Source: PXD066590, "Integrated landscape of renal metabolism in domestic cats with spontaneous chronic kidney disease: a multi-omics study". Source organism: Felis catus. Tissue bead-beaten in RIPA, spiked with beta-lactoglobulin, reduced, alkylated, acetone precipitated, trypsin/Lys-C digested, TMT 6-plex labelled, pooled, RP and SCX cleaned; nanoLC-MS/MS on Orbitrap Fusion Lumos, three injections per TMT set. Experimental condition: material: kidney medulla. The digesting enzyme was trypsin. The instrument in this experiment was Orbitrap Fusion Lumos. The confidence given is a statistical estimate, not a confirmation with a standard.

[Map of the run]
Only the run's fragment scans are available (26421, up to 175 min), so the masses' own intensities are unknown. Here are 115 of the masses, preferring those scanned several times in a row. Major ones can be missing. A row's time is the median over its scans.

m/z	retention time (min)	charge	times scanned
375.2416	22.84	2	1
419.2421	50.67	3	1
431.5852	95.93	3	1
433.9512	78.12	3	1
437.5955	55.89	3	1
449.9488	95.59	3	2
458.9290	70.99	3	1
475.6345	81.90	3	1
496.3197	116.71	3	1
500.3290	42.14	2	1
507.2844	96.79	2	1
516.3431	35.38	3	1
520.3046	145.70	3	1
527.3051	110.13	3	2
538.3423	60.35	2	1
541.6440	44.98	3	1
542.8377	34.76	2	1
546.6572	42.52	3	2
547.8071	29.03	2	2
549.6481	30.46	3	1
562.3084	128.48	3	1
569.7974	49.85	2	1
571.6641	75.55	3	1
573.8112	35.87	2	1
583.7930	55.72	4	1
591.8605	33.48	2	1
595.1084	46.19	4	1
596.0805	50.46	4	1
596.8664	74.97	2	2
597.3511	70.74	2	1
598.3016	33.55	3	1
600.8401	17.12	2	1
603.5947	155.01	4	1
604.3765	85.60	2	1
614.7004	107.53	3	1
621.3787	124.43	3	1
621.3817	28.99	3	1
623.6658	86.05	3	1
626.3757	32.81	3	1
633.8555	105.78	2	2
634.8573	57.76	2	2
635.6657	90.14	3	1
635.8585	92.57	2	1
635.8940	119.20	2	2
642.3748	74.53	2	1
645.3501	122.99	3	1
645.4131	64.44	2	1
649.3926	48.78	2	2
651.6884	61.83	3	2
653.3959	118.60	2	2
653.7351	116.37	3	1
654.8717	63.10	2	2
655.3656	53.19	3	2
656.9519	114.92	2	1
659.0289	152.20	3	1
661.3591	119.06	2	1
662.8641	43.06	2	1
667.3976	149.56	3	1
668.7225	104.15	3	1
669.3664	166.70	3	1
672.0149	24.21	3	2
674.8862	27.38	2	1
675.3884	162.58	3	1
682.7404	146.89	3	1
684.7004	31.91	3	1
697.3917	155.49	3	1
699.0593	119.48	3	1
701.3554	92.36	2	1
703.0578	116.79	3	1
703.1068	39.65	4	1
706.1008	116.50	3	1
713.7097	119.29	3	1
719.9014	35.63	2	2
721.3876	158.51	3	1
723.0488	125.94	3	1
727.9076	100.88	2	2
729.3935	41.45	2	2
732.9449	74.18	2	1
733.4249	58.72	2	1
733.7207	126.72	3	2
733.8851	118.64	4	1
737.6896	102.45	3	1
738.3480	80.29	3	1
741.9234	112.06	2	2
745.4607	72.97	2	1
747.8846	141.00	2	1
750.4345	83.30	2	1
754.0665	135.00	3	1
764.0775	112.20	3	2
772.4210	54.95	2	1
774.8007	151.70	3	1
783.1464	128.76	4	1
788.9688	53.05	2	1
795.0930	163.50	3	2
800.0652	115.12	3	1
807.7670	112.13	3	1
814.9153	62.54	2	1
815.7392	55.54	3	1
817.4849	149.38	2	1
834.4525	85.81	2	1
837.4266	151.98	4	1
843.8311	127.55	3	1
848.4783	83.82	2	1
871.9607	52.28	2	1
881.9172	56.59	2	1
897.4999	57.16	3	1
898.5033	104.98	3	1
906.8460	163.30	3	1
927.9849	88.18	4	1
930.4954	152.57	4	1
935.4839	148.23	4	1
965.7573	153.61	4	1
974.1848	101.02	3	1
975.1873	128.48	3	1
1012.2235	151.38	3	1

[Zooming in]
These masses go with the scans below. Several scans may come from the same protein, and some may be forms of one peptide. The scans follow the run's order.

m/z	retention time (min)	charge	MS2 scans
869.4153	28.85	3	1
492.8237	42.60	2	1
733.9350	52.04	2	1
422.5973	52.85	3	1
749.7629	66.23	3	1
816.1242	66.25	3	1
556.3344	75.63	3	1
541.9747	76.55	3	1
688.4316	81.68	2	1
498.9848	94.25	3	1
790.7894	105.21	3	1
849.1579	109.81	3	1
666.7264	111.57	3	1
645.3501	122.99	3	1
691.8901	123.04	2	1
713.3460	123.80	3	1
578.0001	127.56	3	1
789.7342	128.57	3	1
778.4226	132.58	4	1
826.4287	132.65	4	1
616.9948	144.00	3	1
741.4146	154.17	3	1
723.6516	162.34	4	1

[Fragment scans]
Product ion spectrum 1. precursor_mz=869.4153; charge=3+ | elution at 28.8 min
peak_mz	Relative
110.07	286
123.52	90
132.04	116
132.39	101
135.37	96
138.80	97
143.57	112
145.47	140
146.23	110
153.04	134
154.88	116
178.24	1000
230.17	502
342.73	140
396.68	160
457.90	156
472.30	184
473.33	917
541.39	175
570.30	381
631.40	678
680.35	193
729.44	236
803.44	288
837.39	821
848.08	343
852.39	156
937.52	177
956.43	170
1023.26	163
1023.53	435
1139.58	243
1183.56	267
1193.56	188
Putative peptide: [TMT6plex]-LEAVSHASDM[Oxidation]HC[Carbamidomethyl]GYGDSAPK[TMT6plex], probability 90%
From: Adenylyl cyclase-associated protein (CAP1, A0ABI8AJ08)
Fragment assignments: 473.33 y2, 631.40 y4, 803.44 y6, 1023.53 y8, 1183.56 y9, 472.30 b2, 729.44 b5, 937.52 b7, 1139.58 b9, 570.30 b9²⁺, 848.08 precursor-CH4SO³⁺, 110.07 immonium H, 230.17 tag ion

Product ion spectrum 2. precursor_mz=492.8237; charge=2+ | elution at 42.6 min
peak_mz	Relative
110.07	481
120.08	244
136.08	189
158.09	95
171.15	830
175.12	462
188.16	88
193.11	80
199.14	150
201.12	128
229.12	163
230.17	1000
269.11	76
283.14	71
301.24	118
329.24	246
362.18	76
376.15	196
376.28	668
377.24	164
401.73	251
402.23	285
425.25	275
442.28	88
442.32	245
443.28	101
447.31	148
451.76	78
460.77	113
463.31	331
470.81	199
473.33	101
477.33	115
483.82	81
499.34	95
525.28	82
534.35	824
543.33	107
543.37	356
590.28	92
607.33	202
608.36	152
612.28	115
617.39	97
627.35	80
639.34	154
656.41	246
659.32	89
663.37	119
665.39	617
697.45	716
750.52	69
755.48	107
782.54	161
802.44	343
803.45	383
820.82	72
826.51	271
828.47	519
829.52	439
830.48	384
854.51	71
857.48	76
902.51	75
Putative peptide: [TMT6plex]-VITPGIR, probability 95%
From: Vitellogenin domain-containing protein (APOB, A0ABI7X5H2)
Fragment assignments: 175.12 y1, 442.28 y4, 543.33 y5, 656.41 y6, 329.24 b1, 442.32 b2, 543.37 b3, 697.45 b5, 158.09 y1-NH3, 425.25 y4-NH3, 301.24 a1, 483.82 precursor-H2O²⁺, 230.17 tag ion

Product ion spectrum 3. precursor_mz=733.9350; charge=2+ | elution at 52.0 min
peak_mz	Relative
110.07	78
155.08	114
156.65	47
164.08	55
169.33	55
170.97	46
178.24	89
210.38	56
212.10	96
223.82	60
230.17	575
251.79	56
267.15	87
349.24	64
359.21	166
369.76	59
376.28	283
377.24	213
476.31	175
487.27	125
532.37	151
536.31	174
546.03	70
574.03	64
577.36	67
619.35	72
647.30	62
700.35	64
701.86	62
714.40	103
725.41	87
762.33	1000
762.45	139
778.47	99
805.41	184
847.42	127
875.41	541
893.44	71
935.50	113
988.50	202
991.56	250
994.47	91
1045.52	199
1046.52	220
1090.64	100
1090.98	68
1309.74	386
Putative peptide: [TMT6plex]-FVTQTEGVK[TMT6plex], probability 99%
From: Vitellogenin domain-containing protein (APOB, A0ABI7X5H2)
Fragment assignments: 376.28 y1, 532.37 y3, 762.45 y5, 991.56 y7, 1090.64 y8, 377.24 b1, 476.31 b2, 577.36 b3, 935.50 b6, 349.24 a1, 230.17 tag ion

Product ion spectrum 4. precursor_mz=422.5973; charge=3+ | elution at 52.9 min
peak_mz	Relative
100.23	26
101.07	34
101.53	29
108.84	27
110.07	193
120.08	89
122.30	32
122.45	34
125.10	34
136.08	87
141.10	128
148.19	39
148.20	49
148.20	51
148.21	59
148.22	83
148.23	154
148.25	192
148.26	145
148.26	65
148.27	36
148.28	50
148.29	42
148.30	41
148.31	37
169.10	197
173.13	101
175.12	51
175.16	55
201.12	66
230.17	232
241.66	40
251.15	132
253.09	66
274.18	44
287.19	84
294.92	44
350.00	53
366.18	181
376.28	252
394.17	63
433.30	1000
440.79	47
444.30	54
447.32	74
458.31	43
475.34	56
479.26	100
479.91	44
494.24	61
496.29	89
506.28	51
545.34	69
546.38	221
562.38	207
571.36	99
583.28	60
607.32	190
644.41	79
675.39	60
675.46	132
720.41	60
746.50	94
Putative peptide: LHDLQLLGK[TMT6plex], probability 99%
From: Vitellogenin domain-containing protein (APOB, A0ABI7X5H2)
Fragment assignments: 376.28 y1, 433.30 y2, 546.38 y3, 251.15 b2, 366.18 b3, 479.26 b4, 607.32 b5, 720.41 b6, 494.24 internal HDLQ, 101.07 immonium Q, 110.07 immonium H, 230.17 tag ion

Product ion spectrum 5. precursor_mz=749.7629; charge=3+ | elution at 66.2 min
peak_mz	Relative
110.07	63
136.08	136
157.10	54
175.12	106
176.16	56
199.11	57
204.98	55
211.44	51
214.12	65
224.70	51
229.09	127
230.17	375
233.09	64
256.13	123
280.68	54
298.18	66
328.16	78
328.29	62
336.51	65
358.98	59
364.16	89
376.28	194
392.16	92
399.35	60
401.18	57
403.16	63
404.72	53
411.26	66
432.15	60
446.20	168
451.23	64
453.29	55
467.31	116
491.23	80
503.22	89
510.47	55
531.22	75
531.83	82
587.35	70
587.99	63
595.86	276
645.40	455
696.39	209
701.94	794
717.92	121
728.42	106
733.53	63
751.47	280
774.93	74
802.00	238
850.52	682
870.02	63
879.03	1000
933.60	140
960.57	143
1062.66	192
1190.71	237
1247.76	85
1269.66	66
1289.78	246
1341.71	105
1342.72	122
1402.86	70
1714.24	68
Putative peptide: VGGNYGPTVLVQEEAK[TMT6plex]K[TMT6plex], probability 99%
From: Branched-chain-amino-acid aminotransferase (BCAT2, A0ABI8AA92)
Fragment assignments: 376.28 y1, 733.53 y2, 467.31 y4²⁺, 1062.66 y5, 531.83 y5²⁺, 1190.71 y6, 595.86 y6²⁺, 1289.78 y7, 645.40 y7²⁺, 1402.86 y8, 701.94 y8²⁺, 751.47 y9²⁺, 802.00 y10²⁺, 850.52 y11²⁺, 879.03 y12²⁺, 960.57 y13²⁺, 157.10 b2, 214.12 b3, 328.16 b4, 491.23 b5, 587.35 y6-NH3²⁺, 870.02 y12-H2O²⁺, 531.22 b6-NH3, 199.11 internal PT, 229.09 internal GGN, 256.13 internal GPT, 298.18 internal PTV, 392.16 internal GGNY, 411.26 internal PTVL, 136.08 immonium Y, 230.17 tag ion

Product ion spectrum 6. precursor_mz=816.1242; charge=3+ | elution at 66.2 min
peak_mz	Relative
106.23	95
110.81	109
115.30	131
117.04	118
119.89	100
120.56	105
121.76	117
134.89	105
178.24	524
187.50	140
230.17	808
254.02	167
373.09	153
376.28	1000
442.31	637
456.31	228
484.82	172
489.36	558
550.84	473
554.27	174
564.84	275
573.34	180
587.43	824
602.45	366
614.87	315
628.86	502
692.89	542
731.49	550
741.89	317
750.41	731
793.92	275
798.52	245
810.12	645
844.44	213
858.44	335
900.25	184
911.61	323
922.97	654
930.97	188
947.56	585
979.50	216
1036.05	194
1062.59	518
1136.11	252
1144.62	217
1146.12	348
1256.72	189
Putative peptide: [TMT6plex]-K[TMT6plex]PNIGC[Carbamidomethyl]QQDSEELLK[TMT6plex], probability 99%
From: Ubiquitin-activating enzyme E1 C-terminal domain-containing protein (UBA6, A0ABI7XLC8)
Fragment assignments: 376.28 y1, 489.36 y2, 602.45 y3, 731.49 y4, 947.56 y6, 1062.59 y7, 587.43 b1, 798.52 b3, 911.61 b4, 456.31 b4²⁺, 484.82 b5²⁺, 564.84 b6²⁺, 1256.72 b7, 628.86 b7²⁺, 692.89 b8²⁺, 750.41 b9²⁺, 793.92 b10²⁺, 858.44 b11²⁺, 922.97 b12²⁺, 979.50 b13²⁺, 1036.05 b14²⁺, 741.89 b9-NH3²⁺, 810.12 precursor-H2O³⁺, 230.17 tag ion

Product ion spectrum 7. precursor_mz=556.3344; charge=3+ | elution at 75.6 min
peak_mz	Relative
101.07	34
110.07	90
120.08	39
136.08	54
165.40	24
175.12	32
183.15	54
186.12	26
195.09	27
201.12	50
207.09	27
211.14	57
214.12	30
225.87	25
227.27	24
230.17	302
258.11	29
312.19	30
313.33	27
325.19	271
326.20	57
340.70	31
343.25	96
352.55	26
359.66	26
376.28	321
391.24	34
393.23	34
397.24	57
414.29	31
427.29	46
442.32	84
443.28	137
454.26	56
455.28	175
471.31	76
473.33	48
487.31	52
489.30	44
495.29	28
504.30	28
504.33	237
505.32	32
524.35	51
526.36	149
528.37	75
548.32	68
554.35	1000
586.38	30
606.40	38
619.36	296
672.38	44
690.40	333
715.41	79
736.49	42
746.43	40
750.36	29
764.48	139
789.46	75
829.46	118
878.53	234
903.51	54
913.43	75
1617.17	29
Putative peptide: [TMT6plex]-GPAVPLNVADQK[TMT6plex], probability 99%
From: Solute carrier family 12 member 2 (SLC12A2, A0ABI7YV03)
Fragment assignments: 376.28 y1, 504.33 y2, 619.36 y3, 690.40 y4, 789.46 y5, 903.51 y6, 455.28 b3, 554.35 b4, 764.48 b6, 878.53 b7, 487.31 y2-NH3, 672.38 y4-H2O, 548.32 y8-H2O²⁺, 427.29 a3, 526.36 a4, 736.49 a6, 183.15 internal PL-CO, 186.12 internal NV-CO, 211.14 internal PL, 214.12 internal NV, 325.19 internal PLN, 495.29 internal PLNVA, 101.07 immonium Q, 230.17 tag ion

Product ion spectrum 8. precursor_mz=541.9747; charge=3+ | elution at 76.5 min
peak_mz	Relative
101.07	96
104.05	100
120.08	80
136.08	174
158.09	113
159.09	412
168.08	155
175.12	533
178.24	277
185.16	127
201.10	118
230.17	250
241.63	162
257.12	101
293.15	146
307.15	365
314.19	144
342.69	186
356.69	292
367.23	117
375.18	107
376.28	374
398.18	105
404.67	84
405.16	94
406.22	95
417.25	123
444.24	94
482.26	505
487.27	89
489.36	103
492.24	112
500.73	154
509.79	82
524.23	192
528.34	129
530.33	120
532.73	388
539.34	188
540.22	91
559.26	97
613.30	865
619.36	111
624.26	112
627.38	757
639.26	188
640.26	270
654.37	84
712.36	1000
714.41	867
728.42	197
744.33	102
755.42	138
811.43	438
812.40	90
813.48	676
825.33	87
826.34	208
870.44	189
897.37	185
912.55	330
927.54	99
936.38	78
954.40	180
Putative peptide: [TMT6plex]-HDMVVVSPILER, probability 99%
From: CN hydrolase domain-containing protein (UPB1, A0ABI8A9B9)
Fragment assignments: 175.12 y1, 417.25 y3, 530.33 y4, 627.38 y5, 314.19 y5²⁺, 714.41 y6, 813.48 y7, 912.55 y8, 367.23 b1, 482.26 b2, 241.63 b2²⁺, 613.30 b3, 307.15 b3²⁺, 712.36 b4, 356.69 b4²⁺, 811.43 b5, 406.22 b5²⁺, 158.09 y1-NH3, 104.05 immonium M, 230.17 tag ion

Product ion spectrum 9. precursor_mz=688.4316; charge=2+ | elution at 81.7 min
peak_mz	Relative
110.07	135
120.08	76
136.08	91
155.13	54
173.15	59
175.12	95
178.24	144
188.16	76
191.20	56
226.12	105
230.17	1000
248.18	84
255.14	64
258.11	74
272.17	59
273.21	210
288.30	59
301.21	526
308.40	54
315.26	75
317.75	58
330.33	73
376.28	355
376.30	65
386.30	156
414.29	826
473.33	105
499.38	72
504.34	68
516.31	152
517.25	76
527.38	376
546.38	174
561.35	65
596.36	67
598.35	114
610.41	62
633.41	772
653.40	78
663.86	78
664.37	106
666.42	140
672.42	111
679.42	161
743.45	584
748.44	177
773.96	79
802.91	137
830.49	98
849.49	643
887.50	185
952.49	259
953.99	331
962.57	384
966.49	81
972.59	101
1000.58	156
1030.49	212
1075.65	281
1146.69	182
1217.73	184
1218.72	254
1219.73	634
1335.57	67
Putative peptide: [TMT6plex]-ALITDSGLK[TMT6plex], probability 99%
From: Succinate--CoA ligase [ADP-forming] subunit beta, mitochondrial (SUCLA2, A0ABI7ZC75)
Fragment assignments: 376.28 y1, 546.38 y3, 633.41 y4, 748.44 y5, 849.49 y6, 962.57 y7, 1075.65 y8, 301.21 b1, 414.29 b2, 527.38 b3, 743.45 b5, 830.49 b6, 887.50 b7, 1000.58 b8, 610.41 b4-H2O, 273.21 a1, 386.30 a2, 499.38 a3, 972.59 a8, 679.42 precursor-H2O²⁺, 230.17 tag ion

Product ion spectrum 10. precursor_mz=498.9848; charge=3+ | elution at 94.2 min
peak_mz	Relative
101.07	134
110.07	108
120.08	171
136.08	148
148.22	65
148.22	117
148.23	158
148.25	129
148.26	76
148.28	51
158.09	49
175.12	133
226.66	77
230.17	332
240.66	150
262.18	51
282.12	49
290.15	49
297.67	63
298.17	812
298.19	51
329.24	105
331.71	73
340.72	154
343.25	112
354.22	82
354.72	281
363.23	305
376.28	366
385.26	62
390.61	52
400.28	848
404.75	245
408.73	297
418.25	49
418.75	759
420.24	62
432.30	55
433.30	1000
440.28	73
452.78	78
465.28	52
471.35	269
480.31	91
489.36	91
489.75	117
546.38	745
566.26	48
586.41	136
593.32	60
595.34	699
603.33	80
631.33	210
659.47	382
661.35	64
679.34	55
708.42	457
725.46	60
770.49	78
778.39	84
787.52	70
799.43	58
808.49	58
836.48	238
Compared with scan 4, the neutral mass is about 229.16 Da heavier. Shared peaks include scan 4's y1, y2 and y3. Shifted by that mass: scan 4's b2 to 480.31, b3 to 595.34, b4 to 708.42, b5 to 836.48.
Putative peptide: [TMT6plex]-LHDLQLLGK[TMT6plex], probability 99%
From: Vitellogenin domain-containing protein (APOB, A0ABI7X5H2)
Fragment assignments: 376.28 y1, 433.30 y2, 546.38 y3, 659.47 y4, 787.52 y5, 343.25 b1, 480.31 b2, 240.66 b2²⁺, 595.34 b3, 298.17 b3²⁺, 708.42 b4, 354.72 b4²⁺, 836.48 b5, 418.75 b5²⁺, 770.49 y5-NH3, 808.49 a5, 101.07 immonium Q, 110.07 immonium H, 230.17 tag ion

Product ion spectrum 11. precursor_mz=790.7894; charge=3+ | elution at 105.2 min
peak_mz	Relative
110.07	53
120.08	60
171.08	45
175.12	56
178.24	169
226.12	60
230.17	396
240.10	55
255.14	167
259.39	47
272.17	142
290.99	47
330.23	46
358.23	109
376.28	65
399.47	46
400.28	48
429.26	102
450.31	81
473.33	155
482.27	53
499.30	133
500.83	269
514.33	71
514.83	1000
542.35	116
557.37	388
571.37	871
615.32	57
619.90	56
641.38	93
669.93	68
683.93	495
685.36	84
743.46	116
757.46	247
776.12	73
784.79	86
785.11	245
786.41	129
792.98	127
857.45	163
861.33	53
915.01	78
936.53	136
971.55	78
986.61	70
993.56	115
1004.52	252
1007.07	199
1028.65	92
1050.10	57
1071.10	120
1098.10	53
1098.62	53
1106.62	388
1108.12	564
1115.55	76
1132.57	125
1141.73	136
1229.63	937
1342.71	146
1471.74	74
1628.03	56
Putative peptide: [TMT6plex]-QAIK[TMT6plex]ELPQFATGENLPR, probability 99%
From: Apoptosis inhibitor 5 (API5, A0ABI7ZNT8)
Fragment assignments: 175.12 y1, 272.17 y2, 499.30 y4, 685.36 y6, 786.41 y7, 857.45 y8, 1004.52 y9, 1132.57 y10, 1229.63 y11, 615.32 y11²⁺, 1342.71 y12, 1471.74 y13, 915.01 y14²⁺, 971.55 y15²⁺, 1007.07 y16²⁺, 358.23 b1, 429.26 b2, 542.35 b3, 450.31 b4²⁺, 1028.65 b5, 514.83 b5²⁺, 1141.73 b6, 571.37 b6²⁺, 619.90 b7²⁺, 683.93 b8²⁺, 757.46 b9²⁺, 792.98 b10²⁺, 936.53 b13²⁺, 993.56 b14²⁺, 1050.10 b15²⁺, 1098.62 b16²⁺, 255.14 y2-NH3, 482.27 y4-NH3, 1115.55 y10-NH3, 330.23 a1, 784.79 precursor-H2O³⁺, 785.11 precursor-NH3³⁺, 226.12 internal PQ, 120.08 immonium F, 230.17 tag ion

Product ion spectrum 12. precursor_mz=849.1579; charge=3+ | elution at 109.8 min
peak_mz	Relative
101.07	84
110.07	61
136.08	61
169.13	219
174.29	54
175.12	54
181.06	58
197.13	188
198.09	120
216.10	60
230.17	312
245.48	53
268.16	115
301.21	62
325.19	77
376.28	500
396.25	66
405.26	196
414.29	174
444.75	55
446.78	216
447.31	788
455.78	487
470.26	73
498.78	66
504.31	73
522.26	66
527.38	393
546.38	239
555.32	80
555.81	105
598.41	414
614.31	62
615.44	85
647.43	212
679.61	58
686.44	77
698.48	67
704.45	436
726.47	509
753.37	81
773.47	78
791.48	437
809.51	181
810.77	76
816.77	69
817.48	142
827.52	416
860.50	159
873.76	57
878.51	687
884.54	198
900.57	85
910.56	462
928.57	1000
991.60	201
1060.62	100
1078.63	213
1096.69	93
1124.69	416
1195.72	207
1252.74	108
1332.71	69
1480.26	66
Putative peptide: [TMT6plex]-ALLAQTTPVAGSQSLSSGTVAK[TMT6plex], probability 99%
From: Spt5 C-terminal domain-containing protein (SRRM2, A0ABI7WIZ0)
Fragment assignments: 376.28 y1, 447.31 y2, 546.38 y3, 647.43 y4, 704.45 y5, 791.48 y6, 878.51 y7, 991.60 y8, 1078.63 y9, 301.21 b1, 414.29 b2, 527.38 b3, 598.41 b4, 726.47 b5, 827.52 b6, 928.57 b7, 1124.69 b9, 1195.72 b10, 1252.74 b11, 686.44 y5-H2O, 773.47 y6-H2O, 860.50 y7-H2O, 1060.62 y9-H2O, 809.51 b6-H2O, 910.56 b7-H2O, 698.48 a5, 900.57 a7, 1096.69 a9, 169.13 internal PV-CO, 197.13 internal PV, 198.09 internal SQ-H2O, 216.10 internal SQ, 268.16 internal PVA, 325.19 internal PVAG, 101.07 immonium Q, 230.17 tag ion

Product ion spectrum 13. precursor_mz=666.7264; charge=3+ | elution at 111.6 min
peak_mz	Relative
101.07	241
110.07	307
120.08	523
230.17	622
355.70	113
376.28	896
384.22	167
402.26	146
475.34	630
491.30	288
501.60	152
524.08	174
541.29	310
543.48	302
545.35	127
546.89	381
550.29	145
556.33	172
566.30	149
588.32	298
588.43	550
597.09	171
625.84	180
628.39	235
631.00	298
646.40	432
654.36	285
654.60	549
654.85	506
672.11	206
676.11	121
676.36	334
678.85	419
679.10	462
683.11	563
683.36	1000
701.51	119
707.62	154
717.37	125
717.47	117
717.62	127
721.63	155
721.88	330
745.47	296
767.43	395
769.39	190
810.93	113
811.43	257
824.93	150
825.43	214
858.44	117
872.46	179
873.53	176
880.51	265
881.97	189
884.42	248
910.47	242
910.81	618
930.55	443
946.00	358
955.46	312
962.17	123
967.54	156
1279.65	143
Putative peptide: [TMT6plex]-ATPGPGGLSGGESLLVK[TMT6plex], probability 99%
From: Striatin 4 (STRN4, A0ABI8AGN9)
Fragment assignments: 376.28 y1, 475.34 y2, 588.43 y3, 701.51 y4, 402.26 b2, 556.33 b4, 767.43 b7, 880.51 b8, 967.54 b9, 1279.65 b13-H2O, 230.17 tag ion

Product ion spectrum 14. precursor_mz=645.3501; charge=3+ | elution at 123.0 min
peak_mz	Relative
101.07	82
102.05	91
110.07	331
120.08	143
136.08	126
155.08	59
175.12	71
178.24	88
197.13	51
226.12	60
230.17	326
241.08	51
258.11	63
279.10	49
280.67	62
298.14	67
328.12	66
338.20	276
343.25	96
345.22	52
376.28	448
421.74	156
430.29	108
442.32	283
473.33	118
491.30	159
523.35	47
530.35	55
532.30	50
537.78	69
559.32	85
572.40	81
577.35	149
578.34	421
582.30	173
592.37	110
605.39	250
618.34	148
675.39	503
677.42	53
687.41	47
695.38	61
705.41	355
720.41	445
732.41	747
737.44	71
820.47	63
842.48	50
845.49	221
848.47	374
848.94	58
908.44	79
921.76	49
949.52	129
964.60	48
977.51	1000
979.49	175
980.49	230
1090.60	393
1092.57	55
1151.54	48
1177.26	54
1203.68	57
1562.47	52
Putative peptide: [TMT6plex]-SIFQHLAFSDVDVAR, probability 99%
From: Kallikrein B1 (KLKB1, A0ABI7X684)
Fragment assignments: 175.12 y1, 345.22 y3, 559.32 y5, 908.44 y8, 979.49 y9, 1092.57 y10, 430.29 b2, 577.35 b3, 705.41 b4, 842.48 b5, 421.74 b5²⁺, 537.78 y10-H2O²⁺, 578.34 b8-H2O²⁺, 677.42 a4, 101.07 immonium Q, 110.07 immonium H, 120.08 immonium F, 230.17 tag ion

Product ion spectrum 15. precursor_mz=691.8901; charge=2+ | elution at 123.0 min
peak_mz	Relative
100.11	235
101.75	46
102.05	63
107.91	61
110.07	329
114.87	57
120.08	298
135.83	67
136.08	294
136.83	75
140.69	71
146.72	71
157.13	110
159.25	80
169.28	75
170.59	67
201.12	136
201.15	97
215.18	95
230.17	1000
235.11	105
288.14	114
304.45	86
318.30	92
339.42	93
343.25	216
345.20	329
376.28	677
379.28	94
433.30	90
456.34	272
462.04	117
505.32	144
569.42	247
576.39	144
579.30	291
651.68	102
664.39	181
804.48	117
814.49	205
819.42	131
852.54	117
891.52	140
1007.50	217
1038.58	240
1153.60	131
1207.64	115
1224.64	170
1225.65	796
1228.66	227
Putative peptide: [TMT6plex]-DFSLWEK[TMT6plex], probability 98%
From: Vitellogenin domain-containing protein (APOB, A0ABI7X5H2)
Fragment assignments: 376.28 y1, 505.32 y2, 804.48 y4, 891.52 y5, 1038.58 y6, 345.20 b1, 579.30 b3, 1007.50 b6, 102.05 immonium E, 120.08 immonium F, 230.17 tag ion

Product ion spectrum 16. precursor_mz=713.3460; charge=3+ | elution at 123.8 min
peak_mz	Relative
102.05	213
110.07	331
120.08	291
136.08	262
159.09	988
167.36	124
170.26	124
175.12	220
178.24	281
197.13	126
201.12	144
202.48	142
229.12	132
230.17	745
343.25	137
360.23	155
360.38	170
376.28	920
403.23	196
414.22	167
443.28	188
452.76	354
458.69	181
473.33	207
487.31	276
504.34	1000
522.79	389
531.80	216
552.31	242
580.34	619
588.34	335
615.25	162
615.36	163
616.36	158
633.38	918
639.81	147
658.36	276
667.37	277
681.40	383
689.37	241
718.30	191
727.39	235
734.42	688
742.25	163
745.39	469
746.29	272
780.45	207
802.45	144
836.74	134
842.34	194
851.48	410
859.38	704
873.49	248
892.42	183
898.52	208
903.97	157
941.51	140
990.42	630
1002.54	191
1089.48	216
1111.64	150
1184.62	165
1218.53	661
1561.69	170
Putative peptide: NFTDHMLMVEWTEQK[TMT6plex], probability 99%
From: Branched-chain-amino-acid aminotransferase (BCAT2, A0ABI8AA92)
Fragment assignments: 376.28 y1, 504.34 y2, 633.38 y3, 734.42 y4, 615.25 b5, 746.29 b6, 859.38 b7, 990.42 b8, 1089.48 b9, 1218.53 b10, 487.31 y2-NH3, 615.36 y3-H2O, 616.36 y3-NH3, 842.34 b7-NH3, 718.30 a6, 201.12 internal VE-CO, 229.12 internal VE, 102.05 immonium E, 110.07 immonium H, 120.08 immonium F, 159.09 immonium W, 230.17 tag ion

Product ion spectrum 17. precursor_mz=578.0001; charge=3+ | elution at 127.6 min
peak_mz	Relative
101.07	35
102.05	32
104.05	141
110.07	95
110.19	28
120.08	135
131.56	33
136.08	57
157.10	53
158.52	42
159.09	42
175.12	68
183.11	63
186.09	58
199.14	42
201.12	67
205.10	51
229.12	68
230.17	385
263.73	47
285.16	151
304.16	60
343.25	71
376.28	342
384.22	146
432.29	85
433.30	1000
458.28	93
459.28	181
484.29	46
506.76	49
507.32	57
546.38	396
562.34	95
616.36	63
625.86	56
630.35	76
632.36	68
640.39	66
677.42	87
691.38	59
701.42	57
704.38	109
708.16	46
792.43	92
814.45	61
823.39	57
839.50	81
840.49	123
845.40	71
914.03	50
Putative peptide: VGQVVLSGVDTMLGK[TMT6plex], probability 99%
From: Perilipin (PLIN3, A0ABI8AS21)
Fragment assignments: 376.28 y1, 433.30 y2, 546.38 y3, 677.42 y4, 157.10 b2, 285.16 b3, 384.22 b4, 839.50 b9, 183.11 internal LS-H2O, 186.09 internal GQ, 199.14 internal VV, 201.12 internal LS, 101.07 immonium Q, 104.05 immonium M, 230.17 tag ion

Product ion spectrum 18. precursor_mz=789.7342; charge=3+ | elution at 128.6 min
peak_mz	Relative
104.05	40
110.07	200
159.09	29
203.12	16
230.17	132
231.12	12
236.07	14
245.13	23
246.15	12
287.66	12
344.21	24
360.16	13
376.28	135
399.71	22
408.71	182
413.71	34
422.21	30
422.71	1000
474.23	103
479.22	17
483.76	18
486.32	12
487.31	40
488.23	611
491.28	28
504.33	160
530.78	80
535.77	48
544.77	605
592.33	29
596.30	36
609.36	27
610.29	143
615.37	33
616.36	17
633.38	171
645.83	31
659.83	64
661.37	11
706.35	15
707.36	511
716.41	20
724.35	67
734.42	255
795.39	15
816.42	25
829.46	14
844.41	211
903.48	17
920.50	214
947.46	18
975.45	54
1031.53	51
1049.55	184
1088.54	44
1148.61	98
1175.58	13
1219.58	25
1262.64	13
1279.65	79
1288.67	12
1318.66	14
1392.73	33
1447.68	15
Relative to scan 16, this peptide measures about 229.16 Da heavier. Recurring here: scan 16's y1, y2, y3 and y4. Moved by the same mass: that scan's b5 to 844.41, b6 to 975.45, b7 to 1088.54, b8 to 1219.58, b9 to 1318.66.
Putative peptide: [TMT6plex]-NFTDHMLMVEWTEQK[TMT6plex], probability 99%
From: Branched-chain-amino-acid aminotransferase (BCAT2, A0ABI8AA92)
Fragment assignments: 376.28 y1, 504.33 y2, 633.38 y3, 734.42 y4, 920.50 y5, 1049.55 y6, 1148.61 y7, 1279.65 y8, 1392.73 y9, 344.21 b1, 491.28 b2, 592.33 b3, 707.36 b4, 844.41 b5, 422.71 b5²⁺, 975.45 b6, 488.23 b6²⁺, 1088.54 b7, 544.77 b7²⁺, 1219.58 b8, 610.29 b8²⁺, 1318.66 b9, 659.83 b9²⁺, 1447.68 b10, 724.35 b10²⁺, 486.32 y2-H2O, 487.31 y2-NH3, 615.37 y3-H2O, 716.41 y4-H2O, 903.48 y5-NH3, 1031.53 y6-H2O, 413.71 b5-H2O²⁺, 479.22 b6-H2O²⁺, 535.77 b7-H2O²⁺, 816.42 a5, 947.46 a6, 203.12 internal MV-CO, 231.12 internal MV, 245.13 internal ML, 360.16 internal MVE, 104.05 immonium M, 110.07 immonium H, 159.09 immonium W, 230.17 tag ion

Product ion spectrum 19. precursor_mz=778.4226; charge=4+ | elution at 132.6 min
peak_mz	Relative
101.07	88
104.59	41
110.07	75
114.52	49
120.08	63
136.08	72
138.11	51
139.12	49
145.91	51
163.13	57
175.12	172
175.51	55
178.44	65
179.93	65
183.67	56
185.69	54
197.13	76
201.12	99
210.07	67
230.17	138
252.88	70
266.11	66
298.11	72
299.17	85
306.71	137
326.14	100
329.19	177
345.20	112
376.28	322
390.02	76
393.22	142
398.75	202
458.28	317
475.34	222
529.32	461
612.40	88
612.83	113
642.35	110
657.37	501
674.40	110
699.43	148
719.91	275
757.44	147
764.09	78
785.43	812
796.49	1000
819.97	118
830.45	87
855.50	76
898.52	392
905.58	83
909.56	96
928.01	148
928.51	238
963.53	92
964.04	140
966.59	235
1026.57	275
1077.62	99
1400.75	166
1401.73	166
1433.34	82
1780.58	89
Putative peptide: [TMT6plex]-DIAQQLQNTC[Carbamidomethyl]ASLGSSIQGLPSHVK[TMT6plex], probability 99%
From: Perilipin (PLIN3, A0ABI8AS21)
Fragment assignments: 376.28 y1, 475.34 y2, 612.40 y3, 306.71 y3²⁺, 699.43 y4, 796.49 y5, 398.75 y5²⁺, 909.56 y6, 966.59 y7, 719.91 y12²⁺, 819.97 y14²⁺, 855.50 y15²⁺, 345.20 b1, 458.28 b2, 529.32 b3, 657.37 b4, 785.43 b5, 898.52 b6, 1026.57 b7, 1077.62 y8-NH3, 757.44 a5, 201.12 internal SL, 299.17 internal IQG, 101.07 immonium Q, 110.07 immonium H, 230.17 tag ion

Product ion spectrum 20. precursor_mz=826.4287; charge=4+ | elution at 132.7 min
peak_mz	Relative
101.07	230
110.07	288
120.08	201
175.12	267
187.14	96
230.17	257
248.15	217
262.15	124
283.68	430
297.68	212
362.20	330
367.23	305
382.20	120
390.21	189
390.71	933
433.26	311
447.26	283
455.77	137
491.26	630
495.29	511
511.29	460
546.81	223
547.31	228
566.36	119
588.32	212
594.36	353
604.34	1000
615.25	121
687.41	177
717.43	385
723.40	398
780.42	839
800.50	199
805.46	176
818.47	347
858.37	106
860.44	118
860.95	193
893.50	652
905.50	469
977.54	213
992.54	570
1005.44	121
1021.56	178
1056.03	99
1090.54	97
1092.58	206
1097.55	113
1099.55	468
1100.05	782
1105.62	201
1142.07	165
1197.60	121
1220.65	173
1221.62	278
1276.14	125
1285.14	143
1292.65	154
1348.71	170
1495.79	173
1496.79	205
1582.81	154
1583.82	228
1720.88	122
Putative peptide: [TMT6plex]-HQVEGLQATFSGVHSFQDLSSTILTQSR, probability 99%
From: Perilipin (PLIN3, A0ABI8AS21)
Fragment assignments: 175.12 y1, 262.15 y2, 390.21 y3, 491.26 y4, 604.34 y5, 717.43 y6, 818.47 y7, 905.50 y8, 992.54 y9, 1105.62 y10, 1220.65 y11, 1348.71 y12, 1495.79 y13, 1582.81 y14, 860.44 y15²⁺, 367.23 b1, 495.29 b2, 248.15 b2²⁺, 594.36 b3, 297.68 b3²⁺, 723.40 b4, 362.20 b4²⁺, 780.42 b5, 390.71 b5²⁺, 893.50 b6, 447.26 b6²⁺, 1021.56 b7, 511.29 b7²⁺, 546.81 b8²⁺, 860.95 b14²⁺, 1099.55 b18²⁺, 1097.55 y20-NH3²⁺, 382.20 b5-NH3²⁺, 588.32 b9-H2O²⁺, 1090.54 b18-H2O²⁺, 566.36 a3, 101.07 immonium Q, 110.07 immonium H, 120.08 immonium F, 230.17 tag ion, 547.31 b8²⁺ iso1, 1100.05 b18²⁺ iso1, 1496.79 y13 iso1, 1583.82 y14 iso1

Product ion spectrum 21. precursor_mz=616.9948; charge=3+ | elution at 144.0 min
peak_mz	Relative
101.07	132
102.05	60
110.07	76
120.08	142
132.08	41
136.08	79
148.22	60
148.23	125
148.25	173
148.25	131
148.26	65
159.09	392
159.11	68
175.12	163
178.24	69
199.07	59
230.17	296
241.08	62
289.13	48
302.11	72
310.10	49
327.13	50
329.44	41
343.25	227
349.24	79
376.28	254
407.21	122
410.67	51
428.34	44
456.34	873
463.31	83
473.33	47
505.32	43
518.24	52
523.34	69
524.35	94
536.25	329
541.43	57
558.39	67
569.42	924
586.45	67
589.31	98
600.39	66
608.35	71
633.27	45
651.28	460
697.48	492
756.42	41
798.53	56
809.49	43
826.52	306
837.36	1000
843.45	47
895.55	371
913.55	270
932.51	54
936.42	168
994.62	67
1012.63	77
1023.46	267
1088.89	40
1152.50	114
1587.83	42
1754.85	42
Putative peptide: [TMT6plex]-LLIQESVWDETMR, probability 99%
From: Aldehyde dehydrogenase family 16 member A1 (ALDH16A1, A0ABI7Z9S8)
Fragment assignments: 175.12 y1, 407.21 y3, 536.25 y4, 651.28 y5, 837.36 y6, 936.42 y7, 1023.46 y8, 1152.50 y9, 343.25 b1, 456.34 b2, 569.42 b3, 697.48 b4, 826.52 b5, 913.55 b6, 1012.63 b7, 289.13 y2-NH3, 518.24 y4-H2O, 633.27 y5-H2O, 410.67 y6-NH3²⁺, 809.49 b5-NH3, 895.55 b6-H2O, 994.62 b7-H2O, 428.34 a2, 541.43 a3, 798.53 a5, 302.11 internal WD, 101.07 immonium Q, 102.05 immonium E, 159.09 immonium W, 230.17 tag ion

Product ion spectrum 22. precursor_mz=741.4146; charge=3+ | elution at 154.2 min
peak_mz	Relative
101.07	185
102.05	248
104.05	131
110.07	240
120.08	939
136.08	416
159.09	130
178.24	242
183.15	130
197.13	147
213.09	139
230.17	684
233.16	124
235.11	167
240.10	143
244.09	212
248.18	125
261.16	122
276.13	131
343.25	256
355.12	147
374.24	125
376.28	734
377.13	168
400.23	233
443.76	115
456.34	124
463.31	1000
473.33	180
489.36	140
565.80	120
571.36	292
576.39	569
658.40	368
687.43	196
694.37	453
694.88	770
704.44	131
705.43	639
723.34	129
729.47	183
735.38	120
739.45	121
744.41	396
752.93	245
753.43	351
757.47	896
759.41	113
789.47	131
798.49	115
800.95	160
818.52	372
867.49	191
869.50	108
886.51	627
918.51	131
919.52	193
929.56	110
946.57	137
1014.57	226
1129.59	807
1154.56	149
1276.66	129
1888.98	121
Putative peptide: [TMT6plex]-LLDSVEQDFQLEISK[TMT6plex], probability 99%
From: Toll-like receptor 9 (TWF2, A0ABI8A3K9)
Fragment assignments: 376.28 y1, 463.31 y2, 576.39 y3, 705.43 y4, 818.52 y5, 946.57 y6, 343.25 b1, 456.34 b2, 571.36 b3, 658.40 b4, 757.47 b5, 886.51 b6, 1014.57 b7, 1129.59 b8, 1276.66 b9, 687.43 y4-H2O, 929.56 y6-NH3, 739.45 b5-H2O, 729.47 a5, 244.09 internal QD, 276.13 internal FQ, 101.07 immonium Q, 102.05 immonium E, 120.08 immonium F, 230.17 tag ion

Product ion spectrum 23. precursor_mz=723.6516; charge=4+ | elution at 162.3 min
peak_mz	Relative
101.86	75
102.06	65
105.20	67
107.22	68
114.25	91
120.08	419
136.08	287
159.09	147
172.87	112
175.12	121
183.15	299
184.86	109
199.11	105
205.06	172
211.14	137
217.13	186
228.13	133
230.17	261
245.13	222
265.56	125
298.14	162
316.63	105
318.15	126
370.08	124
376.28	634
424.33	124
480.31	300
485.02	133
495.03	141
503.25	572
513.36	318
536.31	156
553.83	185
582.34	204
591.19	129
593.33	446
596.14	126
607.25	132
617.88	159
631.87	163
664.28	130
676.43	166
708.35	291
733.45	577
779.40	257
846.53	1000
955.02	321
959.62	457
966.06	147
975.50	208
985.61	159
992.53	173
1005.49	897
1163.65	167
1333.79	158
Putative peptide: [TMT6plex]-ALVYGILM[Oxidation]GVAVPFPIPEADGC[Carbamidomethyl]K[TMT6plex], probability 99%
From: NPC intracellular cholesterol transporter 2 (NPC2, M3X1L5)
Fragment assignments: 376.28 y1, 536.31 y2, 593.33 y3, 708.35 y4, 779.40 y5, 1005.49 y7, 503.25 y7²⁺, 513.36 b3, 676.43 b4, 733.45 b5, 846.53 b6, 959.62 b7, 1333.79 b11, 183.15 internal PI-CO, 205.06 internal M[Oxidation]G, 211.14 internal PI, 217.13 internal PF-CO, 228.13 internal GVA, 245.13 internal PF, 298.14 internal PEA, 318.15 internal LM[Oxidation]G, 102.06 immonium E, 120.08 immonium F, 136.08 immonium Y, 230.17 tag ion

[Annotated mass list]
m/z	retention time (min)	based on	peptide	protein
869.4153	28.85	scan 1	[TMT6plex]-LEAVSHASDM[Oxidation]HC[Carbamidomethyl]GYGDSAPK[TMT6plex]	CAP1
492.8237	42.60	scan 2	[TMT6plex]-VITPGIR	APOB
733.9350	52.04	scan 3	[TMT6plex]-FVTQTEGVK[TMT6plex]	APOB
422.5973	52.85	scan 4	LHDLQLLGK[TMT6plex]	APOB
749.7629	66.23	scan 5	VGGNYGPTVLVQEEAK[TMT6plex]K[TMT6plex]	BCAT2
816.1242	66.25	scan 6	[TMT6plex]-K[TMT6plex]PNIGC[Carbamidomethyl]QQDSEELLK[TMT6plex]	UBA6
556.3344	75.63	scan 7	[TMT6plex]-GPAVPLNVADQK[TMT6plex]	SLC12A2
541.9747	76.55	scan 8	[TMT6plex]-HDMVVVSPILER	UPB1
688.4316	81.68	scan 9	[TMT6plex]-ALITDSGLK[TMT6plex]	SUCLA2
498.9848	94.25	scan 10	[TMT6plex]-LHDLQLLGK[TMT6plex]	APOB
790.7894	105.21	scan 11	[TMT6plex]-QAIK[TMT6plex]ELPQFATGENLPR	API5
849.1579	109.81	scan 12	[TMT6plex]-ALLAQTTPVAGSQSLSSGTVAK[TMT6plex]	SRRM2
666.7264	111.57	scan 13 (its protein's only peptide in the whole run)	[TMT6plex]-ATPGPGGLSGGESLLVK[TMT6plex]	STRN4 (rests on one peptide)
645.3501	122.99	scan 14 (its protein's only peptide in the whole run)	[TMT6plex]-SIFQHLAFSDVDVAR	KLKB1 (rests on one peptide)
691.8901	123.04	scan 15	[TMT6plex]-DFSLWEK[TMT6plex]	APOB
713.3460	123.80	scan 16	NFTDHMLMVEWTEQK[TMT6plex]	BCAT2
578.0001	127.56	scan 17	VGQVVLSGVDTMLGK[TMT6plex]	PLIN3
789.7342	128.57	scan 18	[TMT6plex]-NFTDHMLMVEWTEQK[TMT6plex]	BCAT2
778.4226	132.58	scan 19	[TMT6plex]-DIAQQLQNTC[Carbamidomethyl]ASLGSSIQGLPSHVK[TMT6plex]	PLIN3
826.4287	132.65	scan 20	[TMT6plex]-HQVEGLQATFSGVHSFQDLSSTILTQSR	PLIN3
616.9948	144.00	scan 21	[TMT6plex]-LLIQESVWDETMR	ALDH16A1
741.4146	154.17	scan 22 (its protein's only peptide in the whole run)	[TMT6plex]-LLDSVEQDFQLEISK[TMT6plex]	TWF2 (rests on one peptide)
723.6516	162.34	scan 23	[TMT6plex]-ALVYGILM[Oxidation]GVAVPFPIPEADGC[Carbamidomethyl]K[TMT6plex]	NPC2

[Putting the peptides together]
- Scans 2, 3, 4, 10 and 15: 4 peptides of Vitellogenin domain-containing protein (APOB, A0ABI7X5H2). These scans cover residues 784-792, 848-854, 1030-1038 and 3144-3150 of its 4441 residues.
- Scans 5, 16 and 18: 2 peptides of Branched-chain-amino-acid aminotransferase (BCAT2, A0ABI8AA92). These scans cover residues 79-93 and 250-266 of its 412 residues.
- Scans 17, 19 and 20: 3 peptides of Perilipin (PLIN3, A0ABI8AS21). These scans cover residues 191-205, 342-366 and 374-401 of its 444 residues.